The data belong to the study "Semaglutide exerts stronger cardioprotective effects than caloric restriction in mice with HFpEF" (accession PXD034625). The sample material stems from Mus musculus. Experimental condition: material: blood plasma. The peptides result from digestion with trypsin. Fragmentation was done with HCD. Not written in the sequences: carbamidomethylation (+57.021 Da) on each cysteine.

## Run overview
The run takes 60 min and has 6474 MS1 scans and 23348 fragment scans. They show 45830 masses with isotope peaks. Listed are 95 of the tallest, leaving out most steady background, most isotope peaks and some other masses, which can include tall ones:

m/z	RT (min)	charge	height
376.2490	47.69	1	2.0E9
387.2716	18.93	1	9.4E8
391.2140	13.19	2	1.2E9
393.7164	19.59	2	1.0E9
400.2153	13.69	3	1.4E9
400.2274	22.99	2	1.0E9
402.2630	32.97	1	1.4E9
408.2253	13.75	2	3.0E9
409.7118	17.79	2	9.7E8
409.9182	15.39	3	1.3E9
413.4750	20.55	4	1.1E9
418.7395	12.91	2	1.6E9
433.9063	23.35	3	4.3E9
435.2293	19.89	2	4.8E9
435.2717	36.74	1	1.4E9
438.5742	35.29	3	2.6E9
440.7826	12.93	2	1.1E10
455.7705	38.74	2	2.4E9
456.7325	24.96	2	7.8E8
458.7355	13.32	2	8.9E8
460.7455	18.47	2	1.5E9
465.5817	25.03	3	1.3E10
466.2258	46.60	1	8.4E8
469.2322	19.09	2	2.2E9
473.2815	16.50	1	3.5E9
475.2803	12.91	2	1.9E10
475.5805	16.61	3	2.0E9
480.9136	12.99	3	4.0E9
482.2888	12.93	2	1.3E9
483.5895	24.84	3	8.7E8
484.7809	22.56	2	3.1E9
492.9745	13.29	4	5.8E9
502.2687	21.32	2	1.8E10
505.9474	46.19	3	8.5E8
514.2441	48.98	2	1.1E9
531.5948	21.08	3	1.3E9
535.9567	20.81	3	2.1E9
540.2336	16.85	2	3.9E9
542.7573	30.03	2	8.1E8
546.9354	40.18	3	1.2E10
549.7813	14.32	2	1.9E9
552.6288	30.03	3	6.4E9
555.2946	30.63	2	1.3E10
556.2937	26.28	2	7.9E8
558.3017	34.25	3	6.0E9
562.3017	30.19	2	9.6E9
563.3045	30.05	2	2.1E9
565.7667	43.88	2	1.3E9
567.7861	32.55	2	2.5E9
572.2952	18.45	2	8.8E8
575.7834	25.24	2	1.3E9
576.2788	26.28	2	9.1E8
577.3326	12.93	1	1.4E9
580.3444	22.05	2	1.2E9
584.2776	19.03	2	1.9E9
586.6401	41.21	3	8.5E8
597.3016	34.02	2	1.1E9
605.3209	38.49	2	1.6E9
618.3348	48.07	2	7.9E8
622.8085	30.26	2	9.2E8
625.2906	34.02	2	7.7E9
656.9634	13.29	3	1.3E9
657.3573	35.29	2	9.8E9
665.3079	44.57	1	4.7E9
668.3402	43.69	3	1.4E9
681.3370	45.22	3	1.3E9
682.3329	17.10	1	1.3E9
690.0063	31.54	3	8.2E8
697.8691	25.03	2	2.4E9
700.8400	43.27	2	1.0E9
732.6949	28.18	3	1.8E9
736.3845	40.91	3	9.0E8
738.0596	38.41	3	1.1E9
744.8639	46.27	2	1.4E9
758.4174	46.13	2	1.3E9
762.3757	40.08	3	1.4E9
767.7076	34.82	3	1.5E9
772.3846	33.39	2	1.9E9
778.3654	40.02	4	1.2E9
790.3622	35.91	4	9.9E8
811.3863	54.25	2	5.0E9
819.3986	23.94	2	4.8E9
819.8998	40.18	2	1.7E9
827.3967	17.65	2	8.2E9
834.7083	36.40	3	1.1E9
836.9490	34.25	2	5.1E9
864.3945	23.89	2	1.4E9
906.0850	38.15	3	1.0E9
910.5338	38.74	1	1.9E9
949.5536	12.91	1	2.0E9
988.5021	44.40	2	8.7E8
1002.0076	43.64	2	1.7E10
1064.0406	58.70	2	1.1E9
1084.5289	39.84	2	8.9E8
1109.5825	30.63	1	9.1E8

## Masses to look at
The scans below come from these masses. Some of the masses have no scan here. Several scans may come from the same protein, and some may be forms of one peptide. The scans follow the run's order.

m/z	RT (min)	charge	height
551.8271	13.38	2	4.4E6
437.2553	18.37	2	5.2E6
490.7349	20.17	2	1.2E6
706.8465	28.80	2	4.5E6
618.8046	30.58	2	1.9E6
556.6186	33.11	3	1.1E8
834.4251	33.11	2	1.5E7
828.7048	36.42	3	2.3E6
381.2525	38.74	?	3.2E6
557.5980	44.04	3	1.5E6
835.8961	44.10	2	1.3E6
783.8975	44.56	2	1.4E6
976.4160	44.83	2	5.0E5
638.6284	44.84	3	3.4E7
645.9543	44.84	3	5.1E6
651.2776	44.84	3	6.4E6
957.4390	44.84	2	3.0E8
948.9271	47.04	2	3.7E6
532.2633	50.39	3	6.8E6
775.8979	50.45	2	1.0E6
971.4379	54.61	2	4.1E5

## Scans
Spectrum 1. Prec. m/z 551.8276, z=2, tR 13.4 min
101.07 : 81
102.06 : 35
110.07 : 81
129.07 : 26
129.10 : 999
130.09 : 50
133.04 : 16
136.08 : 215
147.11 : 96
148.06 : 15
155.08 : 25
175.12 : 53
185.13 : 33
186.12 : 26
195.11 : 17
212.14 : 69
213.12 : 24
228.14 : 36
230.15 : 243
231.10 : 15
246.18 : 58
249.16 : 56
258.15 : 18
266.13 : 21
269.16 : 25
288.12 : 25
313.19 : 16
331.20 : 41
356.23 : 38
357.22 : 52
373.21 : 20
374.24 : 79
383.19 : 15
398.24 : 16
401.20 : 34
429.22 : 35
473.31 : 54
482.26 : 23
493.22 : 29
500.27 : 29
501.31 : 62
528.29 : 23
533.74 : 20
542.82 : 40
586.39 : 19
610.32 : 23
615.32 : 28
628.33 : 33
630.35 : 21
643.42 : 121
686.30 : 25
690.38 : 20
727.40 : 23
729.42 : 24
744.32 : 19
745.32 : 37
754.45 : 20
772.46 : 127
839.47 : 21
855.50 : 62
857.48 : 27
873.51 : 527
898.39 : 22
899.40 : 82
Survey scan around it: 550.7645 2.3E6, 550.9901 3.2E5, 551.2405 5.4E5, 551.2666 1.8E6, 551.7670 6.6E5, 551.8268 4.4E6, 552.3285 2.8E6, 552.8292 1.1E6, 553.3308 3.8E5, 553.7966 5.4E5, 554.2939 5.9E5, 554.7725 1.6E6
Suggested sequence: TKTEGLVQVK
Confidence in the match: firm, 99%
From: Complement factor I (Cfi, Q61129)
Peaks accounted for: 101.07: Q immonium, 102.06: E immonium, 129.10: y1-H2O, 130.09: y1-NH3, 147.11: y1, 212.14: b2-H2O, 213.12: b2-NH3, 228.14: internal VQ, 230.15: b2, 231.10: internal TE, 246.18: y2, 288.12: internal TEG, 313.19: b3-H2O, 331.20: b3, 356.23: y3-H2O, 357.22: y3-NH3, 374.24: y3, 398.24: internal GLVQ, 401.20: internal TEGL, 473.31: y4, 501.31: y9^2, 542.82: p-H2O^2, 586.39: y5, 630.35: b6, 643.42: y6, 729.42: b7, 754.45: y7-H2O, 772.46: y7, 839.47: b8-H2O, 855.50: y8-H2O, 857.48: b8, 873.51: y8

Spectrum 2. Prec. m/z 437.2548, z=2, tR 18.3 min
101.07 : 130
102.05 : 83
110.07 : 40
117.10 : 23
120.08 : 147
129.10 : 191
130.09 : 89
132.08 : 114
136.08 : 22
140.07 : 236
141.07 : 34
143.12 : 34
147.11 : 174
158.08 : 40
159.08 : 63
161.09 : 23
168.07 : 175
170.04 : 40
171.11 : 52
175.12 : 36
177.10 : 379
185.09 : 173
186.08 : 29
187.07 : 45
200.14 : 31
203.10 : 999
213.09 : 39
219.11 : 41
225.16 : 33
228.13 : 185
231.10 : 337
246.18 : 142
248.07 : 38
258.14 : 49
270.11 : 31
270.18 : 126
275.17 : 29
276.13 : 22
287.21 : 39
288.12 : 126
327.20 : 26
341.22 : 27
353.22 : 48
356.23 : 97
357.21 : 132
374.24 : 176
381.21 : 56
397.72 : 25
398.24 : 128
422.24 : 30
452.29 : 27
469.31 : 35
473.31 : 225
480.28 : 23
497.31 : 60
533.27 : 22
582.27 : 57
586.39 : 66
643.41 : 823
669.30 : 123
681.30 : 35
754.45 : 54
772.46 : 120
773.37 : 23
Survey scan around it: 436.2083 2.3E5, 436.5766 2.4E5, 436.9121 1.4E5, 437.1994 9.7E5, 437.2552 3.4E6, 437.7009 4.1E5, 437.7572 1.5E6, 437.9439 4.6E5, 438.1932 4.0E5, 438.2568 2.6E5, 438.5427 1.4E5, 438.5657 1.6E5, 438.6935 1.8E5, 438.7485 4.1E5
Relative to scan 1, the neutral mass is about 229.15 Da lighter. Recurring here: scan 1's y1, y2, y3, y4, y5, y6 and y7.
Suggested sequence: TEGLVQVK
Confidence in the match: firm, 99%
From: Complement factor I (Cfi, Q61129)
Peaks accounted for: 101.07: Q immonium, 102.05: E immonium, 129.10: y1-H2O, 130.09: y1-NH3, 143.12: internal GL-CO, 147.11: y1, 159.08: internal EG-CO, 171.11: internal GL, 187.07: internal EG, 200.14: internal VQ-CO, 203.10: a2, 213.09: b2-H2O, 228.13: internal VQ, 231.10: b2, 246.18: y2, 270.11: b3-H2O, 270.18: internal GLV, 288.12: b3, 327.20: internal VQV, 341.22: internal LVQ, 356.23: y3-H2O, 357.21: y3-NH3, 374.24: y3, 398.24: internal GLVQ, 473.31: y4, 586.39: y5, 643.41: y6, 754.45: y7-H2O, 772.46: y7

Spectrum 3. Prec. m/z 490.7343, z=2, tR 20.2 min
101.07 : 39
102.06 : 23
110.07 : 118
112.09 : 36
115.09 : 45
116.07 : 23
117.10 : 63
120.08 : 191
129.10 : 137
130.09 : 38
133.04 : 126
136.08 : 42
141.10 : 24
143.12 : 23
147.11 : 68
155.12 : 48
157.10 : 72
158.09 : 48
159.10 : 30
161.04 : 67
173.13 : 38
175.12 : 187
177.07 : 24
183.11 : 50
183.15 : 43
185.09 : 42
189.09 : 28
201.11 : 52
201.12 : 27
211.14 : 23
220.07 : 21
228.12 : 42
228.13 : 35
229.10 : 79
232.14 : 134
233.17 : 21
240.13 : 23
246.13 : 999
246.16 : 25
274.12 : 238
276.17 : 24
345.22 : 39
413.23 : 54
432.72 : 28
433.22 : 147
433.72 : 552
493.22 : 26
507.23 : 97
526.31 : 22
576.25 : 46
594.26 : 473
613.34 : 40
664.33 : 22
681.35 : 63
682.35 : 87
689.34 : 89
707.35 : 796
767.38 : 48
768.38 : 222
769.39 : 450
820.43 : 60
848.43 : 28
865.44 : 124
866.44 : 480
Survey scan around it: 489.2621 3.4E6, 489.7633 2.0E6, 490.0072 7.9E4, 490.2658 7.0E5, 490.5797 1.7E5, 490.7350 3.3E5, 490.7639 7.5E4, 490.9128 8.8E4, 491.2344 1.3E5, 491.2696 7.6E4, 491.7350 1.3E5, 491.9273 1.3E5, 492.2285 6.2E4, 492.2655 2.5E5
Suggested sequence: CIISGW[Dioxidation]GR
Confidence in the match: good, 90%
From: Complement factor I (Cfi, Q61129)
Peaks accounted for: 112.09: R-NH3 immonium, 133.04: a1, 158.09: y1-NH3, 173.13: internal IS-CO, 175.12: y1, 183.11: internal IS-H2O, 201.12: internal IS, 232.14: y2, 246.13: a2, 274.12: b2, 507.23: y4, 576.25: y5-H2O, 594.26: y5, 689.34: y6-H2O, 707.35: y6, 820.43: y7

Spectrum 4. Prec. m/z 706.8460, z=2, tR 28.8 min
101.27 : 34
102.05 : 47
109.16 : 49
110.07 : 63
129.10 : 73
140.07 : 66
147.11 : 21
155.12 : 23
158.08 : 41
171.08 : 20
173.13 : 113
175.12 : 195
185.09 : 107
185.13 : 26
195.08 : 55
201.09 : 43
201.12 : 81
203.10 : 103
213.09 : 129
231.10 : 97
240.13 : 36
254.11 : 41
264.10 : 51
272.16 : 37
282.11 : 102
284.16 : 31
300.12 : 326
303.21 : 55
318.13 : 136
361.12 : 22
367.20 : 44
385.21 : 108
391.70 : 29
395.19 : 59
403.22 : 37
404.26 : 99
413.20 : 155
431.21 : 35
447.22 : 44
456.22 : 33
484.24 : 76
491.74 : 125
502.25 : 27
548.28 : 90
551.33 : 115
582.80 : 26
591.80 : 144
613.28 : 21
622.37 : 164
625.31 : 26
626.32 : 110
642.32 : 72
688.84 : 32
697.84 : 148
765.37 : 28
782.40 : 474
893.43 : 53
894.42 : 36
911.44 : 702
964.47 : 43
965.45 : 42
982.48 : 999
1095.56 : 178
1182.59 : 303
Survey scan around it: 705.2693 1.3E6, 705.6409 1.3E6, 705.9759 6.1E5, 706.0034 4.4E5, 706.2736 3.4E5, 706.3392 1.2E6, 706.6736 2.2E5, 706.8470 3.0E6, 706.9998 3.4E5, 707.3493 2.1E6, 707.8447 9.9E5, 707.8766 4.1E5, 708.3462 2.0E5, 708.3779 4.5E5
Suggested sequence: ETSLAECAFTKR
Confidence in the match: firm, 99%
From: Complement factor I (Cfi, Q61129)
Peaks accounted for: 102.05: a1, 173.13: internal SL-CO, 175.12: y1, 185.13: internal LA, 201.09: internal AE, 201.12: internal SL, 203.10: a2, 213.09: b2-H2O, 231.10: b2, 272.16: internal SLA, 300.12: b3-H2O, 303.21: y2, 318.13: b3, 361.12: internal AEC, 391.70: y6^2, 403.22: a4, 404.26: y3, 413.20: b4-H2O, 431.21: b4, 447.22: y7-H2O^2, 456.22: y7^2, 484.24: b5-H2O, 491.74: y8^2, 502.25: b5, 548.28: y9^2, 551.33: y4, 582.80: y10-H2O^2, 591.80: y10^2, 613.28: b6-H2O, 622.37: y5, 642.32: y11^2, 697.84: p-H2O^2, 765.37: y6-NH3, 782.40: y6, 893.43: y7-H2O, 894.42: y7-NH3, 911.44: y7, 964.47: y8-H2O, 965.45: y8-NH3, 982.48: y8, 1095.56: y9, 1182.59: y10

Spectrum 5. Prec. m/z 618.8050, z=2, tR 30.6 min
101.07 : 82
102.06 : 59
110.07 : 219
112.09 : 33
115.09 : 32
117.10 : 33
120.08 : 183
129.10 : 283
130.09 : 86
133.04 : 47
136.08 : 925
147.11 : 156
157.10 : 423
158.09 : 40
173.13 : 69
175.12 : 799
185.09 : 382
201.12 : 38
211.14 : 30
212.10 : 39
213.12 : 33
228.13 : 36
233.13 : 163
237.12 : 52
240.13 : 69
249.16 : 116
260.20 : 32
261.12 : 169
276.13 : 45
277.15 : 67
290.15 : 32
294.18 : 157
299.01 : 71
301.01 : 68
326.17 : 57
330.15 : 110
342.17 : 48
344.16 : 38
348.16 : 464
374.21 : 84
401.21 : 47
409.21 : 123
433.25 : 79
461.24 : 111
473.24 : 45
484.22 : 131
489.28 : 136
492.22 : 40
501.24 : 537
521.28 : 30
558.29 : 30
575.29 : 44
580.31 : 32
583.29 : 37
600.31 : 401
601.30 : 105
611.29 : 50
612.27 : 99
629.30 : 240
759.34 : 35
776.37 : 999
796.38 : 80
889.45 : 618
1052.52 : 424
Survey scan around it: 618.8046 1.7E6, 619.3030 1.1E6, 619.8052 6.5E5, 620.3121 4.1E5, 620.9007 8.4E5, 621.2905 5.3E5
Suggested sequence: SPYLFQPNDR
Confidence in the match: firm, 99%
From: Complement factor I (Cfi, Q61129)
Peaks accounted for: 101.07: Q immonium, 112.09: R-NH3 immonium, 120.08: F immonium, 136.08: Y immonium, 157.10: a2, 158.09: y1-NH3, 175.12: y1, 185.09: b2, 212.10: internal PN, 233.13: internal PY-CO, 249.16: internal YL-CO, 261.12: internal PY, 276.13: internal FQ, 277.15: internal YL, 290.15: y2, 330.15: b3-H2O, 348.16: b3, 374.21: internal PYL, 433.25: a4, 461.24: b4, 484.22: y4-NH3, 501.24: y4, 521.28: internal PYLF, 575.29: y9^2, 611.29: y5-H2O, 612.27: y5-NH3, 629.30: y5, 759.34: y6-NH3, 776.37: y6, 889.45: y7, 1052.52: y8

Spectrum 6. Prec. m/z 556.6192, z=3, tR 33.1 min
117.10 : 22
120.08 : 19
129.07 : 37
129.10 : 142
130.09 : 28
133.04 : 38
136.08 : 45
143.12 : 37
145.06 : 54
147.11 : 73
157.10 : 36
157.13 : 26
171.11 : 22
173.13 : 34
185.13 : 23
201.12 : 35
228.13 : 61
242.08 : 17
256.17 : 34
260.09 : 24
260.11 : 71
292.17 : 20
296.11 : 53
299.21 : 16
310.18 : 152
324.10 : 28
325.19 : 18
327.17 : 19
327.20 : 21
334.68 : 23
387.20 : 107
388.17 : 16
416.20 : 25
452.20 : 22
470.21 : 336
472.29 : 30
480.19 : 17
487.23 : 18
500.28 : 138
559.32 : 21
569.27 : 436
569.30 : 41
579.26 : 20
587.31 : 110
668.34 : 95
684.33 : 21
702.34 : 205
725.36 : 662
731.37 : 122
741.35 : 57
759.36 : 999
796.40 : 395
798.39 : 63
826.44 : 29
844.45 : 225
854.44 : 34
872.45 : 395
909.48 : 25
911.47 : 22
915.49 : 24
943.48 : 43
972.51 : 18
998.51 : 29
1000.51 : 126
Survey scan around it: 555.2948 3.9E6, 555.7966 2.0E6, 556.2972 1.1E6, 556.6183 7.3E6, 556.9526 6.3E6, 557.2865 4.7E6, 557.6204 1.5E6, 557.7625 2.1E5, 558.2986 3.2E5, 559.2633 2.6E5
Suggested sequence: RTELSN[Deamidated]GLAGVVCYK
Confidence in the match: firm, 99%
From: Complement factor I (Cfi, Q61129)
Peaks accounted for: 129.07: internal AG, 129.10: y1-H2O, 130.09: y1-NH3, 133.04: C(cam) immonium, 136.08: Y immonium, 143.12: internal GL-CO, 147.11: y1, 157.10: internal GV, 157.13: internal LA-CO, 171.11: internal GL, 173.13: internal LS-CO, 185.13: internal LA, 201.12: internal LS, 228.13: internal AGV, 242.08: internal SN[Deamidated]G-H2O, 256.17: internal GVV, 260.09: internal SN[Deamidated]G, 260.11: internal VC, 292.17: y2-H2O, 296.11: internal CY-CO, 310.18: y2, 324.10: internal CY, 327.20: internal AGVV, 334.68: y5^2, 387.20: b3, 416.20: internal GVVC, 452.20: y3-H2O, 470.21: y3, 472.29: a4, 500.28: b4, 559.32: a5, 569.27: y4, 569.30: b5-H2O, 587.31: b5, 668.34: y5, 684.33: b6-H2O, 702.34: b6, 725.36: y6, 731.37: a7, 741.35: b7-H2O, 759.36: b7, 796.40: y7, 844.45: a8, 854.44: b8-H2O, 872.45: b8, 909.48: y8, 915.49: a9, 943.48: b9, 972.51: a10, 1000.51: b10

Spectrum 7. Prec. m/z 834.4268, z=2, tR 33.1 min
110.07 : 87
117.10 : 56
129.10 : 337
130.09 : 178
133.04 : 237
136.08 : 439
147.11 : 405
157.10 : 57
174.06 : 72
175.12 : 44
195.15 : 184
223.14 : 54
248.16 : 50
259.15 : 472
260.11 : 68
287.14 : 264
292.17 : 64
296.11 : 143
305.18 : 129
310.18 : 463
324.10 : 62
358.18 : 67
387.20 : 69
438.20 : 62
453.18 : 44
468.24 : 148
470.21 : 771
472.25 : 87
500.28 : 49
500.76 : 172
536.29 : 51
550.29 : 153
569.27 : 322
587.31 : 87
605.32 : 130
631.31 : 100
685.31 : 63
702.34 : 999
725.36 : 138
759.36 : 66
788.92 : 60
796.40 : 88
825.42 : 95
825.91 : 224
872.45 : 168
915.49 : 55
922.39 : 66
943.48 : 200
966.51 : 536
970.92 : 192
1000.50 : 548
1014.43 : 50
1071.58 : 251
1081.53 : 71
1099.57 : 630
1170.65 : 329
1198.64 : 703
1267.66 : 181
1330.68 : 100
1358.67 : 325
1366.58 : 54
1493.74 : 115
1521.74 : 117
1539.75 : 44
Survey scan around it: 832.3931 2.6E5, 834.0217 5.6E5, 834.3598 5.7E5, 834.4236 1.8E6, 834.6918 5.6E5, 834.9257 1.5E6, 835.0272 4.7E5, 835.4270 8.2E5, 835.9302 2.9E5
Same neutral mass as scan 6, at another charge and at about the same time. Shared peaks include scan 6's b9, b10, y1, y2, y3, y4, y6 and y7.
Suggested sequence: RTELSN[Deamidated]GLAGVVCYK
Confidence in the match: firm, 99%
From: Complement factor I (Cfi, Q61129)
Peaks accounted for: 129.10: y1-H2O, 130.09: y1-NH3, 133.04: C(cam) immonium, 136.08: Y immonium, 147.11: y1, 157.10: internal GV, 260.11: internal VC, 292.17: y2-H2O, 296.11: internal CY-CO, 310.18: y2, 324.10: internal CY, 387.20: b3, 453.18: y3-NH3, 470.21: y3, 472.25: b9^2, 500.28: b4, 500.76: b10^2, 550.29: b11^2, 569.27: y4, 587.31: b5, 685.31: b6-NH3, 702.34: b6, 725.36: y6, 759.36: b7, 796.40: y7, 825.42: p-H2O^2, 825.91: p-NH3^2, 872.45: b8, 915.49: a9, 943.48: b9, 966.51: y9, 1000.50: b10, 1071.58: a11, 1081.53: y10, 1099.57: b11, 1170.65: a12, 1198.64: b12, 1330.68: a13, 1358.67: b13, 1493.74: y14-H2O, 1521.74: b14

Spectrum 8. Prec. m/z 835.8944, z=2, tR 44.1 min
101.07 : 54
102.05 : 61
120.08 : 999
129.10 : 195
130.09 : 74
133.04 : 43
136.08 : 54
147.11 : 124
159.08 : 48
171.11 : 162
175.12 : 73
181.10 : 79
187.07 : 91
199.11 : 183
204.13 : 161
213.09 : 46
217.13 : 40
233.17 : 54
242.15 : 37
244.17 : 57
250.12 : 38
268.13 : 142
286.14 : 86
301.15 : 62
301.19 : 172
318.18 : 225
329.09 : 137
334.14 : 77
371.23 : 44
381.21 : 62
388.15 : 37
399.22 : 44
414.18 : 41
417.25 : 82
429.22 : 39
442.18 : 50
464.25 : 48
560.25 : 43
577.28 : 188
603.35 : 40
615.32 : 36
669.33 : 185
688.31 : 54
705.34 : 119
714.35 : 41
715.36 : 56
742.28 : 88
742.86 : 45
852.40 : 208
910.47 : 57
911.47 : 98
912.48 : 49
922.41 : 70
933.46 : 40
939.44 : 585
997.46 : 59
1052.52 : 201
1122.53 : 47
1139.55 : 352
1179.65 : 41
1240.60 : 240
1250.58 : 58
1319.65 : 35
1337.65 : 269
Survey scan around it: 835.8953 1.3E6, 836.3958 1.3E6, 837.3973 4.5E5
Suggested sequence: ADFPTSLSFQCVNGK
Confidence in the match: firm, 99%
From: Complement factor I (Cfi, Q61129)
Peaks accounted for: 101.07: Q immonium, 120.08: F immonium, 129.10: y1-H2O, 130.09: y1-NH3, 133.04: C(cam) immonium, 147.11: y1, 159.08: a2, 171.11: internal PT-CO, 181.10: internal PT-H2O, 187.07: b2, 199.11: internal PT, 204.13: y2, 268.13: internal PTS-H2O, 286.14: internal PTS, 301.15: y3-NH3, 318.18: y3, 334.14: b3, 399.22: internal PTSL, 417.25: y4, 560.25: y5-NH3, 577.28: y5, 669.33: y12^2, 688.31: y6-NH3, 705.34: y6, 714.35: b7-H2O, 742.86: y13^2, 852.40: y7, 922.41: y8-NH3, 939.44: y8, 1052.52: y9, 1122.53: y10-NH3, 1139.55: y10, 1240.60: y11, 1319.65: y12-H2O, 1337.65: y12

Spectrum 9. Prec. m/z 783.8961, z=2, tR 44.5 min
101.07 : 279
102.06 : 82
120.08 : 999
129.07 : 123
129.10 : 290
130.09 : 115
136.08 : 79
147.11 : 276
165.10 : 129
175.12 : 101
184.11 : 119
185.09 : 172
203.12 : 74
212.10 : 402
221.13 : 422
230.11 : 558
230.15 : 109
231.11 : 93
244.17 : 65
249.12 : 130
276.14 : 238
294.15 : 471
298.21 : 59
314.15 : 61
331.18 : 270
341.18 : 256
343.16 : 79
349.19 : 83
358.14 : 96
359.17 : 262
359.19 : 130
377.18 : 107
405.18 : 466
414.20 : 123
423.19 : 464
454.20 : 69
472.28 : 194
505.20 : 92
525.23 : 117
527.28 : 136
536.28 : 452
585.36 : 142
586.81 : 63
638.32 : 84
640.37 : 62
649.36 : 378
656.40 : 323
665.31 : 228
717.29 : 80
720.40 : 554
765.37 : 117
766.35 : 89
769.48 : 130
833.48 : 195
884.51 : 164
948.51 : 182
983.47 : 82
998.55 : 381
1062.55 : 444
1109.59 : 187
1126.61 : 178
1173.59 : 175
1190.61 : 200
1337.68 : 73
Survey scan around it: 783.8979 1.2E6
Suggested sequence: GATFQNDIALIEM[Oxidation]K
Confidence in the match: firm, 99%
From: Complement factor I (Cfi, Q61129)
Peaks accounted for: 101.07: a2, 102.06: E immonium, 120.08: F immonium, 129.07: b2, 129.10: y1-H2O, 130.09: y1-NH3, 147.11: y1, 212.10: b3-H2O, 221.13: internal TF-CO, 230.11: b3, 230.15: y2-CH4SO, 231.11: internal TF-H2O, 249.12: internal TF, 276.14: internal FQ, 294.15: y2, 298.21: internal IAL, 343.16: internal NDI, 349.19: a4, 358.14: internal QND, 359.17: b4-H2O, 359.19: y3-CH4SO, 377.18: b4, 405.18: y3-H2O, 414.20: internal NDIA, 423.19: y3, 472.28: y4-CH4SO, 505.20: internal FQND, 536.28: y4, 585.36: y5-CH4SO, 586.81: y10-H2O^2, 649.36: y5, 656.40: y6-CH4SO, 717.29: b7-NH3, 720.40: y6, 769.48: y7-CH4SO, 833.48: y7, 884.51: y8-CH4SO, 948.51: y8, 998.55: y9-CH4SO, 1062.55: y9, 1126.61: y10-CH4SO, 1173.59: y10-NH3, 1190.61: y10, 1337.68: y11

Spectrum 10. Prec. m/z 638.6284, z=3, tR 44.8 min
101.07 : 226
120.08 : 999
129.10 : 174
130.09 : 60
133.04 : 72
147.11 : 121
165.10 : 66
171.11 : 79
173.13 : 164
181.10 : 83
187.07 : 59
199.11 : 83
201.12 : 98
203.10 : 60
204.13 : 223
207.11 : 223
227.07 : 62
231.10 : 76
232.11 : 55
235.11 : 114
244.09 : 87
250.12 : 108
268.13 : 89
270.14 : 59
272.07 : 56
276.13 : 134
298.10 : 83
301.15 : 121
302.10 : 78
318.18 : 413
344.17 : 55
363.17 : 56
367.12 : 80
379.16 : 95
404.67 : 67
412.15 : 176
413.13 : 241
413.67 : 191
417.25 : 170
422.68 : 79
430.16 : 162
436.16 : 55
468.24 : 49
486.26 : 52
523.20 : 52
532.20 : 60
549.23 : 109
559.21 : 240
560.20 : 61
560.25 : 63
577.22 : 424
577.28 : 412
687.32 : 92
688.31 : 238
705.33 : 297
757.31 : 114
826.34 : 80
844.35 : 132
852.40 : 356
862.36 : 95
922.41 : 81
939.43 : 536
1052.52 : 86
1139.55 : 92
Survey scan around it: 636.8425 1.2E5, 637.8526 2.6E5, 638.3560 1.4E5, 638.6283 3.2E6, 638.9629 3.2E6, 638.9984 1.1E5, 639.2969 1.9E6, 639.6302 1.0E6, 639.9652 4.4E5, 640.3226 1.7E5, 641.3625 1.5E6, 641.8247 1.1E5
Relative to scan 8, this peptide measures about 243.09 Da heavier. Recurring here: that scan's y3, y4, y5, y6, y7, y8, y9 and y10. Shifted by that mass: scan 8's b2 to 430.16 (b4 here), b3 to 577.22 (b5 here).
Suggested sequence: QDADFPTSLSFQCVNGK
Confidence in the match: firm, 99%
From: Complement factor I (Cfi, Q61129)
Peaks accounted for: 101.07: a1, 120.08: F immonium, 129.10: y1-H2O, 130.09: y1-NH3, 133.04: C(cam) immonium, 147.11: y1, 171.11: internal PT-CO, 173.13: internal SL-CO, 181.10: internal PT-H2O, 187.07: internal DA, 199.11: internal PT, 201.12: internal SL, 204.13: y2, 207.11: internal SF-CO, 227.07: b2-NH3, 235.11: internal SF, 244.09: b2, 276.13: internal FQ, 298.10: b3-NH3, 301.15: y3-NH3, 302.10: internal DAD, 318.18: y3, 363.17: internal SFQ, 412.15: b4-H2O, 413.13: b4-NH3, 417.25: y4, 430.16: b4, 436.16: internal FQC, 486.26: internal PTSLS, 523.20: internal SFQC, 549.23: a5, 559.21: b5-H2O, 560.20: b5-NH3, 560.25: y5-NH3, 577.22: b5, 577.28: y5, 688.31: y6-NH3, 705.33: y6, 757.31: b7-H2O, 844.35: b8-H2O, 852.40: y7, 862.36: b8, 922.41: y8-NH3, 939.43: y8, 1052.52: y9, 1139.55: y10

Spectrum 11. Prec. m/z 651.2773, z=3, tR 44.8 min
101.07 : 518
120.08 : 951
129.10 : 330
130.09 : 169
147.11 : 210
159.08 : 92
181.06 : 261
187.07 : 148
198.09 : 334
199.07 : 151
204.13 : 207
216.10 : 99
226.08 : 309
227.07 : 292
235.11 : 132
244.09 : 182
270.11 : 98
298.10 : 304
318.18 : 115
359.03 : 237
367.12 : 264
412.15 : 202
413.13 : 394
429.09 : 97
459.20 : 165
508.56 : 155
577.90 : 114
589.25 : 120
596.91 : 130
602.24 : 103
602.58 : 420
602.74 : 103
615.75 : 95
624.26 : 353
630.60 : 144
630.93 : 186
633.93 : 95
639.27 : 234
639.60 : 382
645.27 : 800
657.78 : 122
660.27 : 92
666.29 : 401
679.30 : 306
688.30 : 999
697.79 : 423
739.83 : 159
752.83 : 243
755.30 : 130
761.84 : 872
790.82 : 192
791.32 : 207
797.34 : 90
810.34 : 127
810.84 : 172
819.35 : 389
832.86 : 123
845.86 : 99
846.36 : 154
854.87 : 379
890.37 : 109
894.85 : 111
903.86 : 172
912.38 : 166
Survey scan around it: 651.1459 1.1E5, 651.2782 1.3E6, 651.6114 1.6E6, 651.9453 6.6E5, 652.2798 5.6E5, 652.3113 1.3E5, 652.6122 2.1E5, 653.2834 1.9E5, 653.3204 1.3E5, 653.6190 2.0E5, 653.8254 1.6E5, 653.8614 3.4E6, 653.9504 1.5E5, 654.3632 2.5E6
Suggested sequence: no peptide assigned

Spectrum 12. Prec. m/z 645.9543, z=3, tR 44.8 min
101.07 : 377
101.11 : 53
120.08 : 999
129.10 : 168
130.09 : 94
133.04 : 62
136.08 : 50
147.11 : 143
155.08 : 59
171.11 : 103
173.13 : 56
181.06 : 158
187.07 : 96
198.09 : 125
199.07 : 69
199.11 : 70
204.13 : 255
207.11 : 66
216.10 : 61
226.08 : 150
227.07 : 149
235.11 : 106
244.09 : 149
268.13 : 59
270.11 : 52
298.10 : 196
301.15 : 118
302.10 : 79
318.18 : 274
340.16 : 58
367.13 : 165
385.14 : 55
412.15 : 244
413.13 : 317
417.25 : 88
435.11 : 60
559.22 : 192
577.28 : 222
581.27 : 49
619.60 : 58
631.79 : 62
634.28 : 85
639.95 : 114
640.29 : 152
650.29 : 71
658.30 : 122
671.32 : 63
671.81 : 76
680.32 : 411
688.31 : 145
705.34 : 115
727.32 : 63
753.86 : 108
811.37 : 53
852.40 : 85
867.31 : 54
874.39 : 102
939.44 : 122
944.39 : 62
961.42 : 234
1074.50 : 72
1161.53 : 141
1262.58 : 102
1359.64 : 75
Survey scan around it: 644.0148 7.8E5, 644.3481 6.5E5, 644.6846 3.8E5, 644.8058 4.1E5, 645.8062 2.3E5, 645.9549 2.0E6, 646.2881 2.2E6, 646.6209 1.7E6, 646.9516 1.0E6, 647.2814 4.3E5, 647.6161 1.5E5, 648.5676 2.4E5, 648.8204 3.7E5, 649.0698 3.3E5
Suggested sequence: unknown

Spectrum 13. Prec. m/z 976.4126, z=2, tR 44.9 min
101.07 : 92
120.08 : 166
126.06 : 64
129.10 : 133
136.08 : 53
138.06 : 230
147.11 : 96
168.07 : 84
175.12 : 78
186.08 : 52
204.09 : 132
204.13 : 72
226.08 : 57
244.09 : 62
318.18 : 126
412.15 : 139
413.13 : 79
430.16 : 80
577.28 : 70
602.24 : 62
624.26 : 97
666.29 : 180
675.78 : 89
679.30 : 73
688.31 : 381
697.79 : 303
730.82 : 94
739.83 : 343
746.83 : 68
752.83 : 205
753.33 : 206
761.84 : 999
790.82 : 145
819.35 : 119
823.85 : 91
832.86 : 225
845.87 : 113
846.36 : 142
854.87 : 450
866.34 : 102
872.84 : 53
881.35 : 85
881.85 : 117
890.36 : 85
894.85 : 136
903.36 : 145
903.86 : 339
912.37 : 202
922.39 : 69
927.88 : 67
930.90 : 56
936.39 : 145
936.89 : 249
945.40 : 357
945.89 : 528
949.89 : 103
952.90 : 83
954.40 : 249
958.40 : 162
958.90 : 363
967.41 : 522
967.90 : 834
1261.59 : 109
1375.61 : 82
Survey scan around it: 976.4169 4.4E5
Suggested sequence: none found

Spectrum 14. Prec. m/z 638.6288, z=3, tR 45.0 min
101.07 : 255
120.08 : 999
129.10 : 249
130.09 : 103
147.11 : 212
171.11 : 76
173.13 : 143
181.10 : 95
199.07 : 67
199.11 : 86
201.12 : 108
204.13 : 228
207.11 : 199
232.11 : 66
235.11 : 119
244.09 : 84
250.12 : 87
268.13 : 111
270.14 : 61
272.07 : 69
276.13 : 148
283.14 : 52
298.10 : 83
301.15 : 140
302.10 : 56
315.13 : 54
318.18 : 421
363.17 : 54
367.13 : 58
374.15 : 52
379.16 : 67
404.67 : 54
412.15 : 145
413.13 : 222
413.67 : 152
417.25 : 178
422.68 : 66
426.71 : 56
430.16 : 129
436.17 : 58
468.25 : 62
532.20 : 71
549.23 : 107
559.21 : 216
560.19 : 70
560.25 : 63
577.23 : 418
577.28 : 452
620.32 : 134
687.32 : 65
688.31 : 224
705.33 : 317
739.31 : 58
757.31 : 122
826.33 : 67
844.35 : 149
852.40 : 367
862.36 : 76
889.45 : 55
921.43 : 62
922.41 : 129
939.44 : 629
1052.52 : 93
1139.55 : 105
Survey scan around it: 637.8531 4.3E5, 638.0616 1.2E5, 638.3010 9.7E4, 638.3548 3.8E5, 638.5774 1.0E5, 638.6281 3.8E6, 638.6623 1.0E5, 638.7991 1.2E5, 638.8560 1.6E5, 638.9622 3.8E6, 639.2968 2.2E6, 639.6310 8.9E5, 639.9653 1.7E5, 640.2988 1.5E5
Same precursor as scan 10 and at about the same time. The peaks in common include scan 10's y3, y4, y5, y6, y7, y8, y9 and y10.
Suggested sequence: QDADFPTSLSFQCVNGK
Confidence in the match: firm, 99%
From: Complement factor I (Cfi, Q61129)
Peaks accounted for: 101.07: a1, 120.08: F immonium, 129.10: y1-H2O, 130.09: y1-NH3, 147.11: y1, 171.11: internal PT-CO, 173.13: internal SL-CO, 181.10: internal PT-H2O, 199.11: internal PT, 201.12: internal SL, 204.13: y2, 207.11: internal SF-CO, 235.11: internal SF, 244.09: b2, 276.13: internal FQ, 298.10: b3-NH3, 301.15: y3-NH3, 302.10: internal DAD, 315.13: b3, 318.18: y3, 363.17: internal SFQ, 374.15: internal CVN, 412.15: b4-H2O, 413.13: b4-NH3, 417.25: y4, 426.71: y7^2, 430.16: b4, 436.17: internal FQC, 549.23: a5, 559.21: b5-H2O, 560.19: b5-NH3, 560.25: y5-NH3, 577.23: b5, 577.28: y5, 688.31: y6-NH3, 705.33: y6, 757.31: b7-H2O, 844.35: b8-H2O, 852.40: y7, 862.36: b8, 921.43: y8-H2O, 922.41: y8-NH3, 939.44: y8, 1052.52: y9, 1139.55: y10

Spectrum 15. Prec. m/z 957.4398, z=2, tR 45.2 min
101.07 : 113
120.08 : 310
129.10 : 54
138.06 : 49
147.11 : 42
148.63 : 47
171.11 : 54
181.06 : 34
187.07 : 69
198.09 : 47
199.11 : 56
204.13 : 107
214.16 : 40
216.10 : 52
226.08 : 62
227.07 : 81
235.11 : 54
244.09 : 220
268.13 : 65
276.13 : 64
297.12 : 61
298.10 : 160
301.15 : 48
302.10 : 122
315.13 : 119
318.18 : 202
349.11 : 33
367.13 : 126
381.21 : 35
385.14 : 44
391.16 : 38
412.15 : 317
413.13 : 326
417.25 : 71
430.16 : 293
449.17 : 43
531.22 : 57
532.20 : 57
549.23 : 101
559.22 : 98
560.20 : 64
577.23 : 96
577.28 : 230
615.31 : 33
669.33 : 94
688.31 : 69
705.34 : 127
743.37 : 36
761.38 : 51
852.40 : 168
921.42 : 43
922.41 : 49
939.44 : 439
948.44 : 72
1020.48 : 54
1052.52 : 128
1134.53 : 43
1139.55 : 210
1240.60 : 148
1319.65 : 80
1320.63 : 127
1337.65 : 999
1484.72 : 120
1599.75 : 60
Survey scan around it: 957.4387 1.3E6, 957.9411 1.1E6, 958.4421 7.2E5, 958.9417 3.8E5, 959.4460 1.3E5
The same neutral mass as scan 14, at another charge and at about the same time. Recurring here: scan 14's y3, y4, y5, y6, y7, y8, y9 and y10.
Suggested sequence: QDADFPTSLSFQCVNGK
Confidence in the match: firm, 99%
From: Complement factor I (Cfi, Q61129)
Peaks accounted for: 101.07: a1, 120.08: F immonium, 129.10: y1-H2O, 147.11: y1, 171.11: internal PT-CO, 187.07: internal DA, 199.11: internal PT, 204.13: y2, 216.10: a2, 226.08: b2-H2O, 227.07: b2-NH3, 235.11: internal SF, 244.09: b2, 276.13: internal FQ, 297.12: b3-H2O, 298.10: b3-NH3, 301.15: y3-NH3, 302.10: internal DAD, 315.13: b3, 318.18: y3, 412.15: b4-H2O, 413.13: b4-NH3, 417.25: y4, 430.16: b4, 449.17: internal DADF, 549.23: a5, 559.22: b5-H2O, 560.20: b5-NH3, 577.23: b5, 577.28: y5, 669.33: y12^2, 688.31: y6-NH3, 705.34: y6, 852.40: y7, 921.42: y8-H2O, 922.41: y8-NH3, 939.44: y8, 948.44: p-H2O^2, 1052.52: y9, 1139.55: y10, 1240.60: y11, 1319.65: y12-H2O, 1320.63: y12-NH3, 1337.65: y12, 1484.72: y13, 1599.75: y14

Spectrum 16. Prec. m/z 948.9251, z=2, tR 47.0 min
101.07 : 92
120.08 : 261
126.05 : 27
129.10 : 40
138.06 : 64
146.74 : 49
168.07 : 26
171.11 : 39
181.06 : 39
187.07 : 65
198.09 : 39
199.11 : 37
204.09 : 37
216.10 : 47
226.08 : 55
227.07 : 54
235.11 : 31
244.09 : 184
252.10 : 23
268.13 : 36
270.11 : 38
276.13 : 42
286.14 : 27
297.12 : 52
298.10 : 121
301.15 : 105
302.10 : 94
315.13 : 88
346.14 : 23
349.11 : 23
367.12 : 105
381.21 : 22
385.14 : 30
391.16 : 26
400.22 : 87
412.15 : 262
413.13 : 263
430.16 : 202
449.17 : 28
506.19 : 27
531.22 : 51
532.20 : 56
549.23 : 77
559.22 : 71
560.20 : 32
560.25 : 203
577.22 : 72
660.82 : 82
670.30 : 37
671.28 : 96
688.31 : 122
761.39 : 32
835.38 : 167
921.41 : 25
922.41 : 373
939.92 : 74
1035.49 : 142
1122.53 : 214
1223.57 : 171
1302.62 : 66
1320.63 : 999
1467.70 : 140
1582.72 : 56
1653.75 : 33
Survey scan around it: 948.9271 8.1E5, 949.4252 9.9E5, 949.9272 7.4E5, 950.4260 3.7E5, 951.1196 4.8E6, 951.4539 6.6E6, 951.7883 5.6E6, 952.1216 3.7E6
Against scan 10, the neutral mass is about 17.03 Da lighter. Shared peaks include that scan's b2, b4 and b5. Moved by the same mass: that scan's y3 to 301.15, y4 to 400.22, y5 to 560.25, y6 to 688.31, y7 to 835.38.
Suggested sequence: QDADFPTSLSFQCVN[Ammonia-loss]GK
Confidence in the match: fair, 75%
Not ruled out: none of these [speculative, 25%]
From: Complement factor I (Cfi, Q61129), if the peptide is right
Peaks accounted for: 101.07: a1, 120.08: F immonium, 129.10: y1-H2O, 171.11: internal PT-CO, 187.07: internal DA, 199.11: internal PT, 216.10: a2, 226.08: b2-H2O, 227.07: b2-NH3, 235.11: internal SF, 244.09: b2, 268.13: internal PTS-H2O, 276.13: internal FQ, 286.14: internal PTS, 297.12: b3-H2O, 298.10: b3-NH3, 301.15: y3, 302.10: internal DAD, 315.13: b3, 400.22: y4, 412.15: b4-H2O, 413.13: b4-NH3, 430.16: b4, 449.17: internal DADF, 549.23: a5, 559.22: b5-H2O, 560.20: b5-NH3, 560.25: y5, 577.22: b5, 660.82: y12^2, 671.28: y6-NH3, 688.31: y6, 835.38: y7, 922.41: y8, 939.92: p-H2O^2, 1035.49: y9, 1122.53: y10, 1223.57: y11, 1302.62: y12-H2O, 1320.63: y12, 1467.70: y13, 1582.72: y14, 1653.75: y15

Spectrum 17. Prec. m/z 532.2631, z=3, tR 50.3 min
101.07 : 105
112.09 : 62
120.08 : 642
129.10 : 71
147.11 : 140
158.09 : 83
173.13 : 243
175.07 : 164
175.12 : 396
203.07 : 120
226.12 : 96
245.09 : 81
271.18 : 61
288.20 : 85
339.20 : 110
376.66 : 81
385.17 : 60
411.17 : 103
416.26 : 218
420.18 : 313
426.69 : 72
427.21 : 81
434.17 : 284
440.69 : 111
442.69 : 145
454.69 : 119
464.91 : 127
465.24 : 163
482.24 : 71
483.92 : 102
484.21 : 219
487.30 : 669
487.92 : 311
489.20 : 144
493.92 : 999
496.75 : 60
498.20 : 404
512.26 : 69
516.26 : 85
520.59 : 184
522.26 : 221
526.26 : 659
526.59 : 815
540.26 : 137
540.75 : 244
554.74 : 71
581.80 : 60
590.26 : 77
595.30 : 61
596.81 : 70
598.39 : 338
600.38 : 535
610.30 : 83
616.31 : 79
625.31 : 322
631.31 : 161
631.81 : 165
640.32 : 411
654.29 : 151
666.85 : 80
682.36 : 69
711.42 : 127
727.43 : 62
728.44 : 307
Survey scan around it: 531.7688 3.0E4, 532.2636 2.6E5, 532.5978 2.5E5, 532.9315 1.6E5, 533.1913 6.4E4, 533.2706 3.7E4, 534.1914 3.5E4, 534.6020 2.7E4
Suggested sequence: DSISLSPEQLAQLR, carrying a calcium ion in place of two protons (+37.947 Da) at an undetermined site
Confidence in the match: good, 90%
From: Carbonic anhydrase 1 (Ca1, P13634)
Peaks accounted for: 101.07: Q immonium, 112.09: R-NH3 immonium, 158.09: y1-NH3, 175.07: a2, 175.12: y1, 203.07: b2, 271.18: y2-NH3, 288.20: y2, 385.17: b4-H2O, 416.26: y3, 427.21: y11^3, 464.91: y12^3, 465.24: y12^3 M+1, 487.30: y4, 493.92: y13^3, 496.75: y8^2, 526.26: p-H2O^3, 526.59: p-NH3^3, 540.26: y9^2, 596.81: y10^2, 600.38: y5, 631.31: y11-H2O^2, 631.81: y11-NH3^2, 640.32: y11^2, 711.42: y6-NH3, 728.44: y6

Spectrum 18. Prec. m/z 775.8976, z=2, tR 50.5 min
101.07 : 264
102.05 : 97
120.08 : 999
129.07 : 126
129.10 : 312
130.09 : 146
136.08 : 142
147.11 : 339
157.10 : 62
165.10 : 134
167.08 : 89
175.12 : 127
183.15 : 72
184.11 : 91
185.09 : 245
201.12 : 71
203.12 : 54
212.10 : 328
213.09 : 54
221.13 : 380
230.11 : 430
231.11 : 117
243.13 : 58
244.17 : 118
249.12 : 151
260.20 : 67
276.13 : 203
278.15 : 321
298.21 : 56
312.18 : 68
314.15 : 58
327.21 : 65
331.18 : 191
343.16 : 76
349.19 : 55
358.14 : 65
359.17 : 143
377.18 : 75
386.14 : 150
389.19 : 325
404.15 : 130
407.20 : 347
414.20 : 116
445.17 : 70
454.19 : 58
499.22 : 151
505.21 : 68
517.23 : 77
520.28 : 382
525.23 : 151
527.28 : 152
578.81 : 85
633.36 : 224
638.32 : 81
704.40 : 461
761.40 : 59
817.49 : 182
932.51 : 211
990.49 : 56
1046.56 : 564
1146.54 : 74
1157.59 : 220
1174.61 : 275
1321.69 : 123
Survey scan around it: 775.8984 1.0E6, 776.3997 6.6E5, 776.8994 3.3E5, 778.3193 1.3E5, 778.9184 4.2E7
Relative to scan 9, this peptide measures about 16.00 Da lighter. Recurring here: that scan's b2, b3, b4 and y1. Shifted by that mass: that scan's y2 to 278.15, y3 to 407.20, y4 to 520.28, y5 to 633.36, y6 to 704.40.
Suggested sequence: GATFQNDIALIEMK
Confidence in the match: firm, 99%
From: Complement factor I (Cfi, Q61129)
Peaks accounted for: 101.07: a2, 102.05: E immonium, 120.08: F immonium, 129.07: b2, 129.10: y1-H2O, 130.09: y1-NH3, 147.11: y1, 212.10: b3-H2O, 221.13: internal TF-CO, 230.11: b3, 231.11: internal TF-H2O, 243.13: internal IE, 249.12: internal TF, 276.13: internal FQ, 278.15: y2, 298.21: internal IAL, 343.16: internal NDI, 349.19: a4, 358.14: internal QND, 359.17: b4-H2O, 377.18: b4, 389.19: y3-H2O, 407.20: y3, 414.20: internal NDIA, 505.21: internal FQND, 520.28: y4, 578.81: y10-H2O^2, 633.36: y5, 704.40: y6, 817.49: y7, 932.51: y8, 1046.56: y9, 1157.59: y10-NH3, 1174.61: y10, 1321.69: y11

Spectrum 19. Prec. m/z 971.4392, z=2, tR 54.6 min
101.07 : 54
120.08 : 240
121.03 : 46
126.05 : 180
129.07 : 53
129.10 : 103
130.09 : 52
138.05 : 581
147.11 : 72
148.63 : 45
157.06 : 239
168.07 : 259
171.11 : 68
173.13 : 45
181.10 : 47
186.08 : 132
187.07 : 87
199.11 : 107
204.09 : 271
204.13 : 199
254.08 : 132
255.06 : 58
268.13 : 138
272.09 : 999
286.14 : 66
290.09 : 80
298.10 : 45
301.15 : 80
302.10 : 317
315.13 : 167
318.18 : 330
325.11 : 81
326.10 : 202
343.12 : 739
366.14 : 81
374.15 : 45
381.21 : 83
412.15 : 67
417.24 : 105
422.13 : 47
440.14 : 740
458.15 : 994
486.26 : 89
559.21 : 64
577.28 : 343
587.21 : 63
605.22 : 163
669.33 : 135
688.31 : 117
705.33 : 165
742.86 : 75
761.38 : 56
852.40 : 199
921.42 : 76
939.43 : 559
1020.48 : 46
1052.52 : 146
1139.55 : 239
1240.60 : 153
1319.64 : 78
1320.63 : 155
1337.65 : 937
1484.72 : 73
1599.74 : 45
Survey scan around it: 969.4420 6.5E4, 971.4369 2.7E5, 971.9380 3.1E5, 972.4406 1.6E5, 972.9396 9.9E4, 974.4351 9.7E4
Relative to scan 15, the neutral mass is about 28.00 Da heavier. Recurring here: scan 15's y8, y9, y10, y11, y12, y12^2, y13 and y14. Moved by the same mass: that scan's b2 to 272.09, b3 to 343.12, b4 to 458.15, b5 to 605.22.
Suggested sequence: [Formyl]-QDADFPTSLSFQCVNGK
Confidence in the match: fair, 65%
Not ruled out: none of these [speculative, 35%]
From: Complement factor I (Cfi, Q61129), if the peptide is right
Peaks accounted for: 101.07: Q immonium, 120.08: F immonium, 129.07: a1, 129.10: y1-H2O, 130.09: y1-NH3, 147.11: y1, 157.06: b1, 171.11: internal PT-CO, 181.10: internal PT-H2O, 187.07: internal DA, 199.11: internal PT, 204.13: y2, 254.08: b2-H2O, 255.06: b2-NH3, 268.13: internal PTS-H2O, 272.09: b2, 286.14: internal PTS, 301.15: y3-NH3, 302.10: internal DAD, 315.13: a3, 318.18: y3, 325.11: b3-H2O, 326.10: b3-NH3, 343.12: b3, 374.15: internal CVN, 417.24: y4, 440.14: b4-H2O, 458.15: b4, 486.26: internal PTSLS, 577.28: y5, 587.21: b5-H2O, 605.22: b5, 669.33: y12^2, 688.31: y6-NH3, 705.33: y6, 742.86: y13^2, 852.40: y7, 921.42: y8-H2O, 939.43: y8, 1052.52: y9, 1139.55: y10, 1240.60: y11, 1319.64: y12-H2O, 1320.63: y12-NH3, 1337.65: y12, 1484.72: y13, 1599.74: y14

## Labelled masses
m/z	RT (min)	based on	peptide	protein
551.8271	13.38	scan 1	TKTEGLVQVK	Cfi
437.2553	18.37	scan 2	TEGLVQVK	Cfi
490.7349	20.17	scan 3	CIISGW[Dioxidation]GR	Cfi
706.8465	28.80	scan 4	ETSLAECAFTKR	Cfi
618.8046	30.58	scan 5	SPYLFQPNDR	Cfi
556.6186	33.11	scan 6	RTELSN[Deamidated]GLAGVVCYK	Cfi
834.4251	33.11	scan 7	RTELSN[Deamidated]GLAGVVCYK	Cfi
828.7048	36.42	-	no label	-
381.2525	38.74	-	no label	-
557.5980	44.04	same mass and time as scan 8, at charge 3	ADFPTSLSFQCVNGK	Cfi
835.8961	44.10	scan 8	ADFPTSLSFQCVNGK	Cfi
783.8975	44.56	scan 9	GATFQNDIALIEM[Oxidation]K	Cfi
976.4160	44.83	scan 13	no label	-
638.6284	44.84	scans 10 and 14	QDADFPTSLSFQCVNGK	Cfi
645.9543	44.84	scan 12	no label	-
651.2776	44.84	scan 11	no label	-
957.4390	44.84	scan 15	QDADFPTSLSFQCVNGK	Cfi
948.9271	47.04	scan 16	QDADFPTSLSFQCVN[Ammonia-loss]GK (uncertain)	Cfi, if the peptide is right
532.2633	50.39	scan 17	DSISLSPEQLAQLR with a calcium ion in place of two protons (+37.947 Da) (unlocalised)	Ca1
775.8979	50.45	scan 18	GATFQNDIALIEMK	Cfi
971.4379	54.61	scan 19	[Formyl]-QDADFPTSLSFQCVNGK (uncertain)	Cfi, if the peptide is right

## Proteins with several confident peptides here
- Scans 1, 2, 3, 4, 5, 6, 7, 8, 9, 10, 14, 15 and 18: 9 peptides of Complement factor I (Cfi, Q61129). These scans cover residues 124-133, 195-238, 443-456 and 477-494 of its 603 residues. Scans 16 and 19 may belong here too.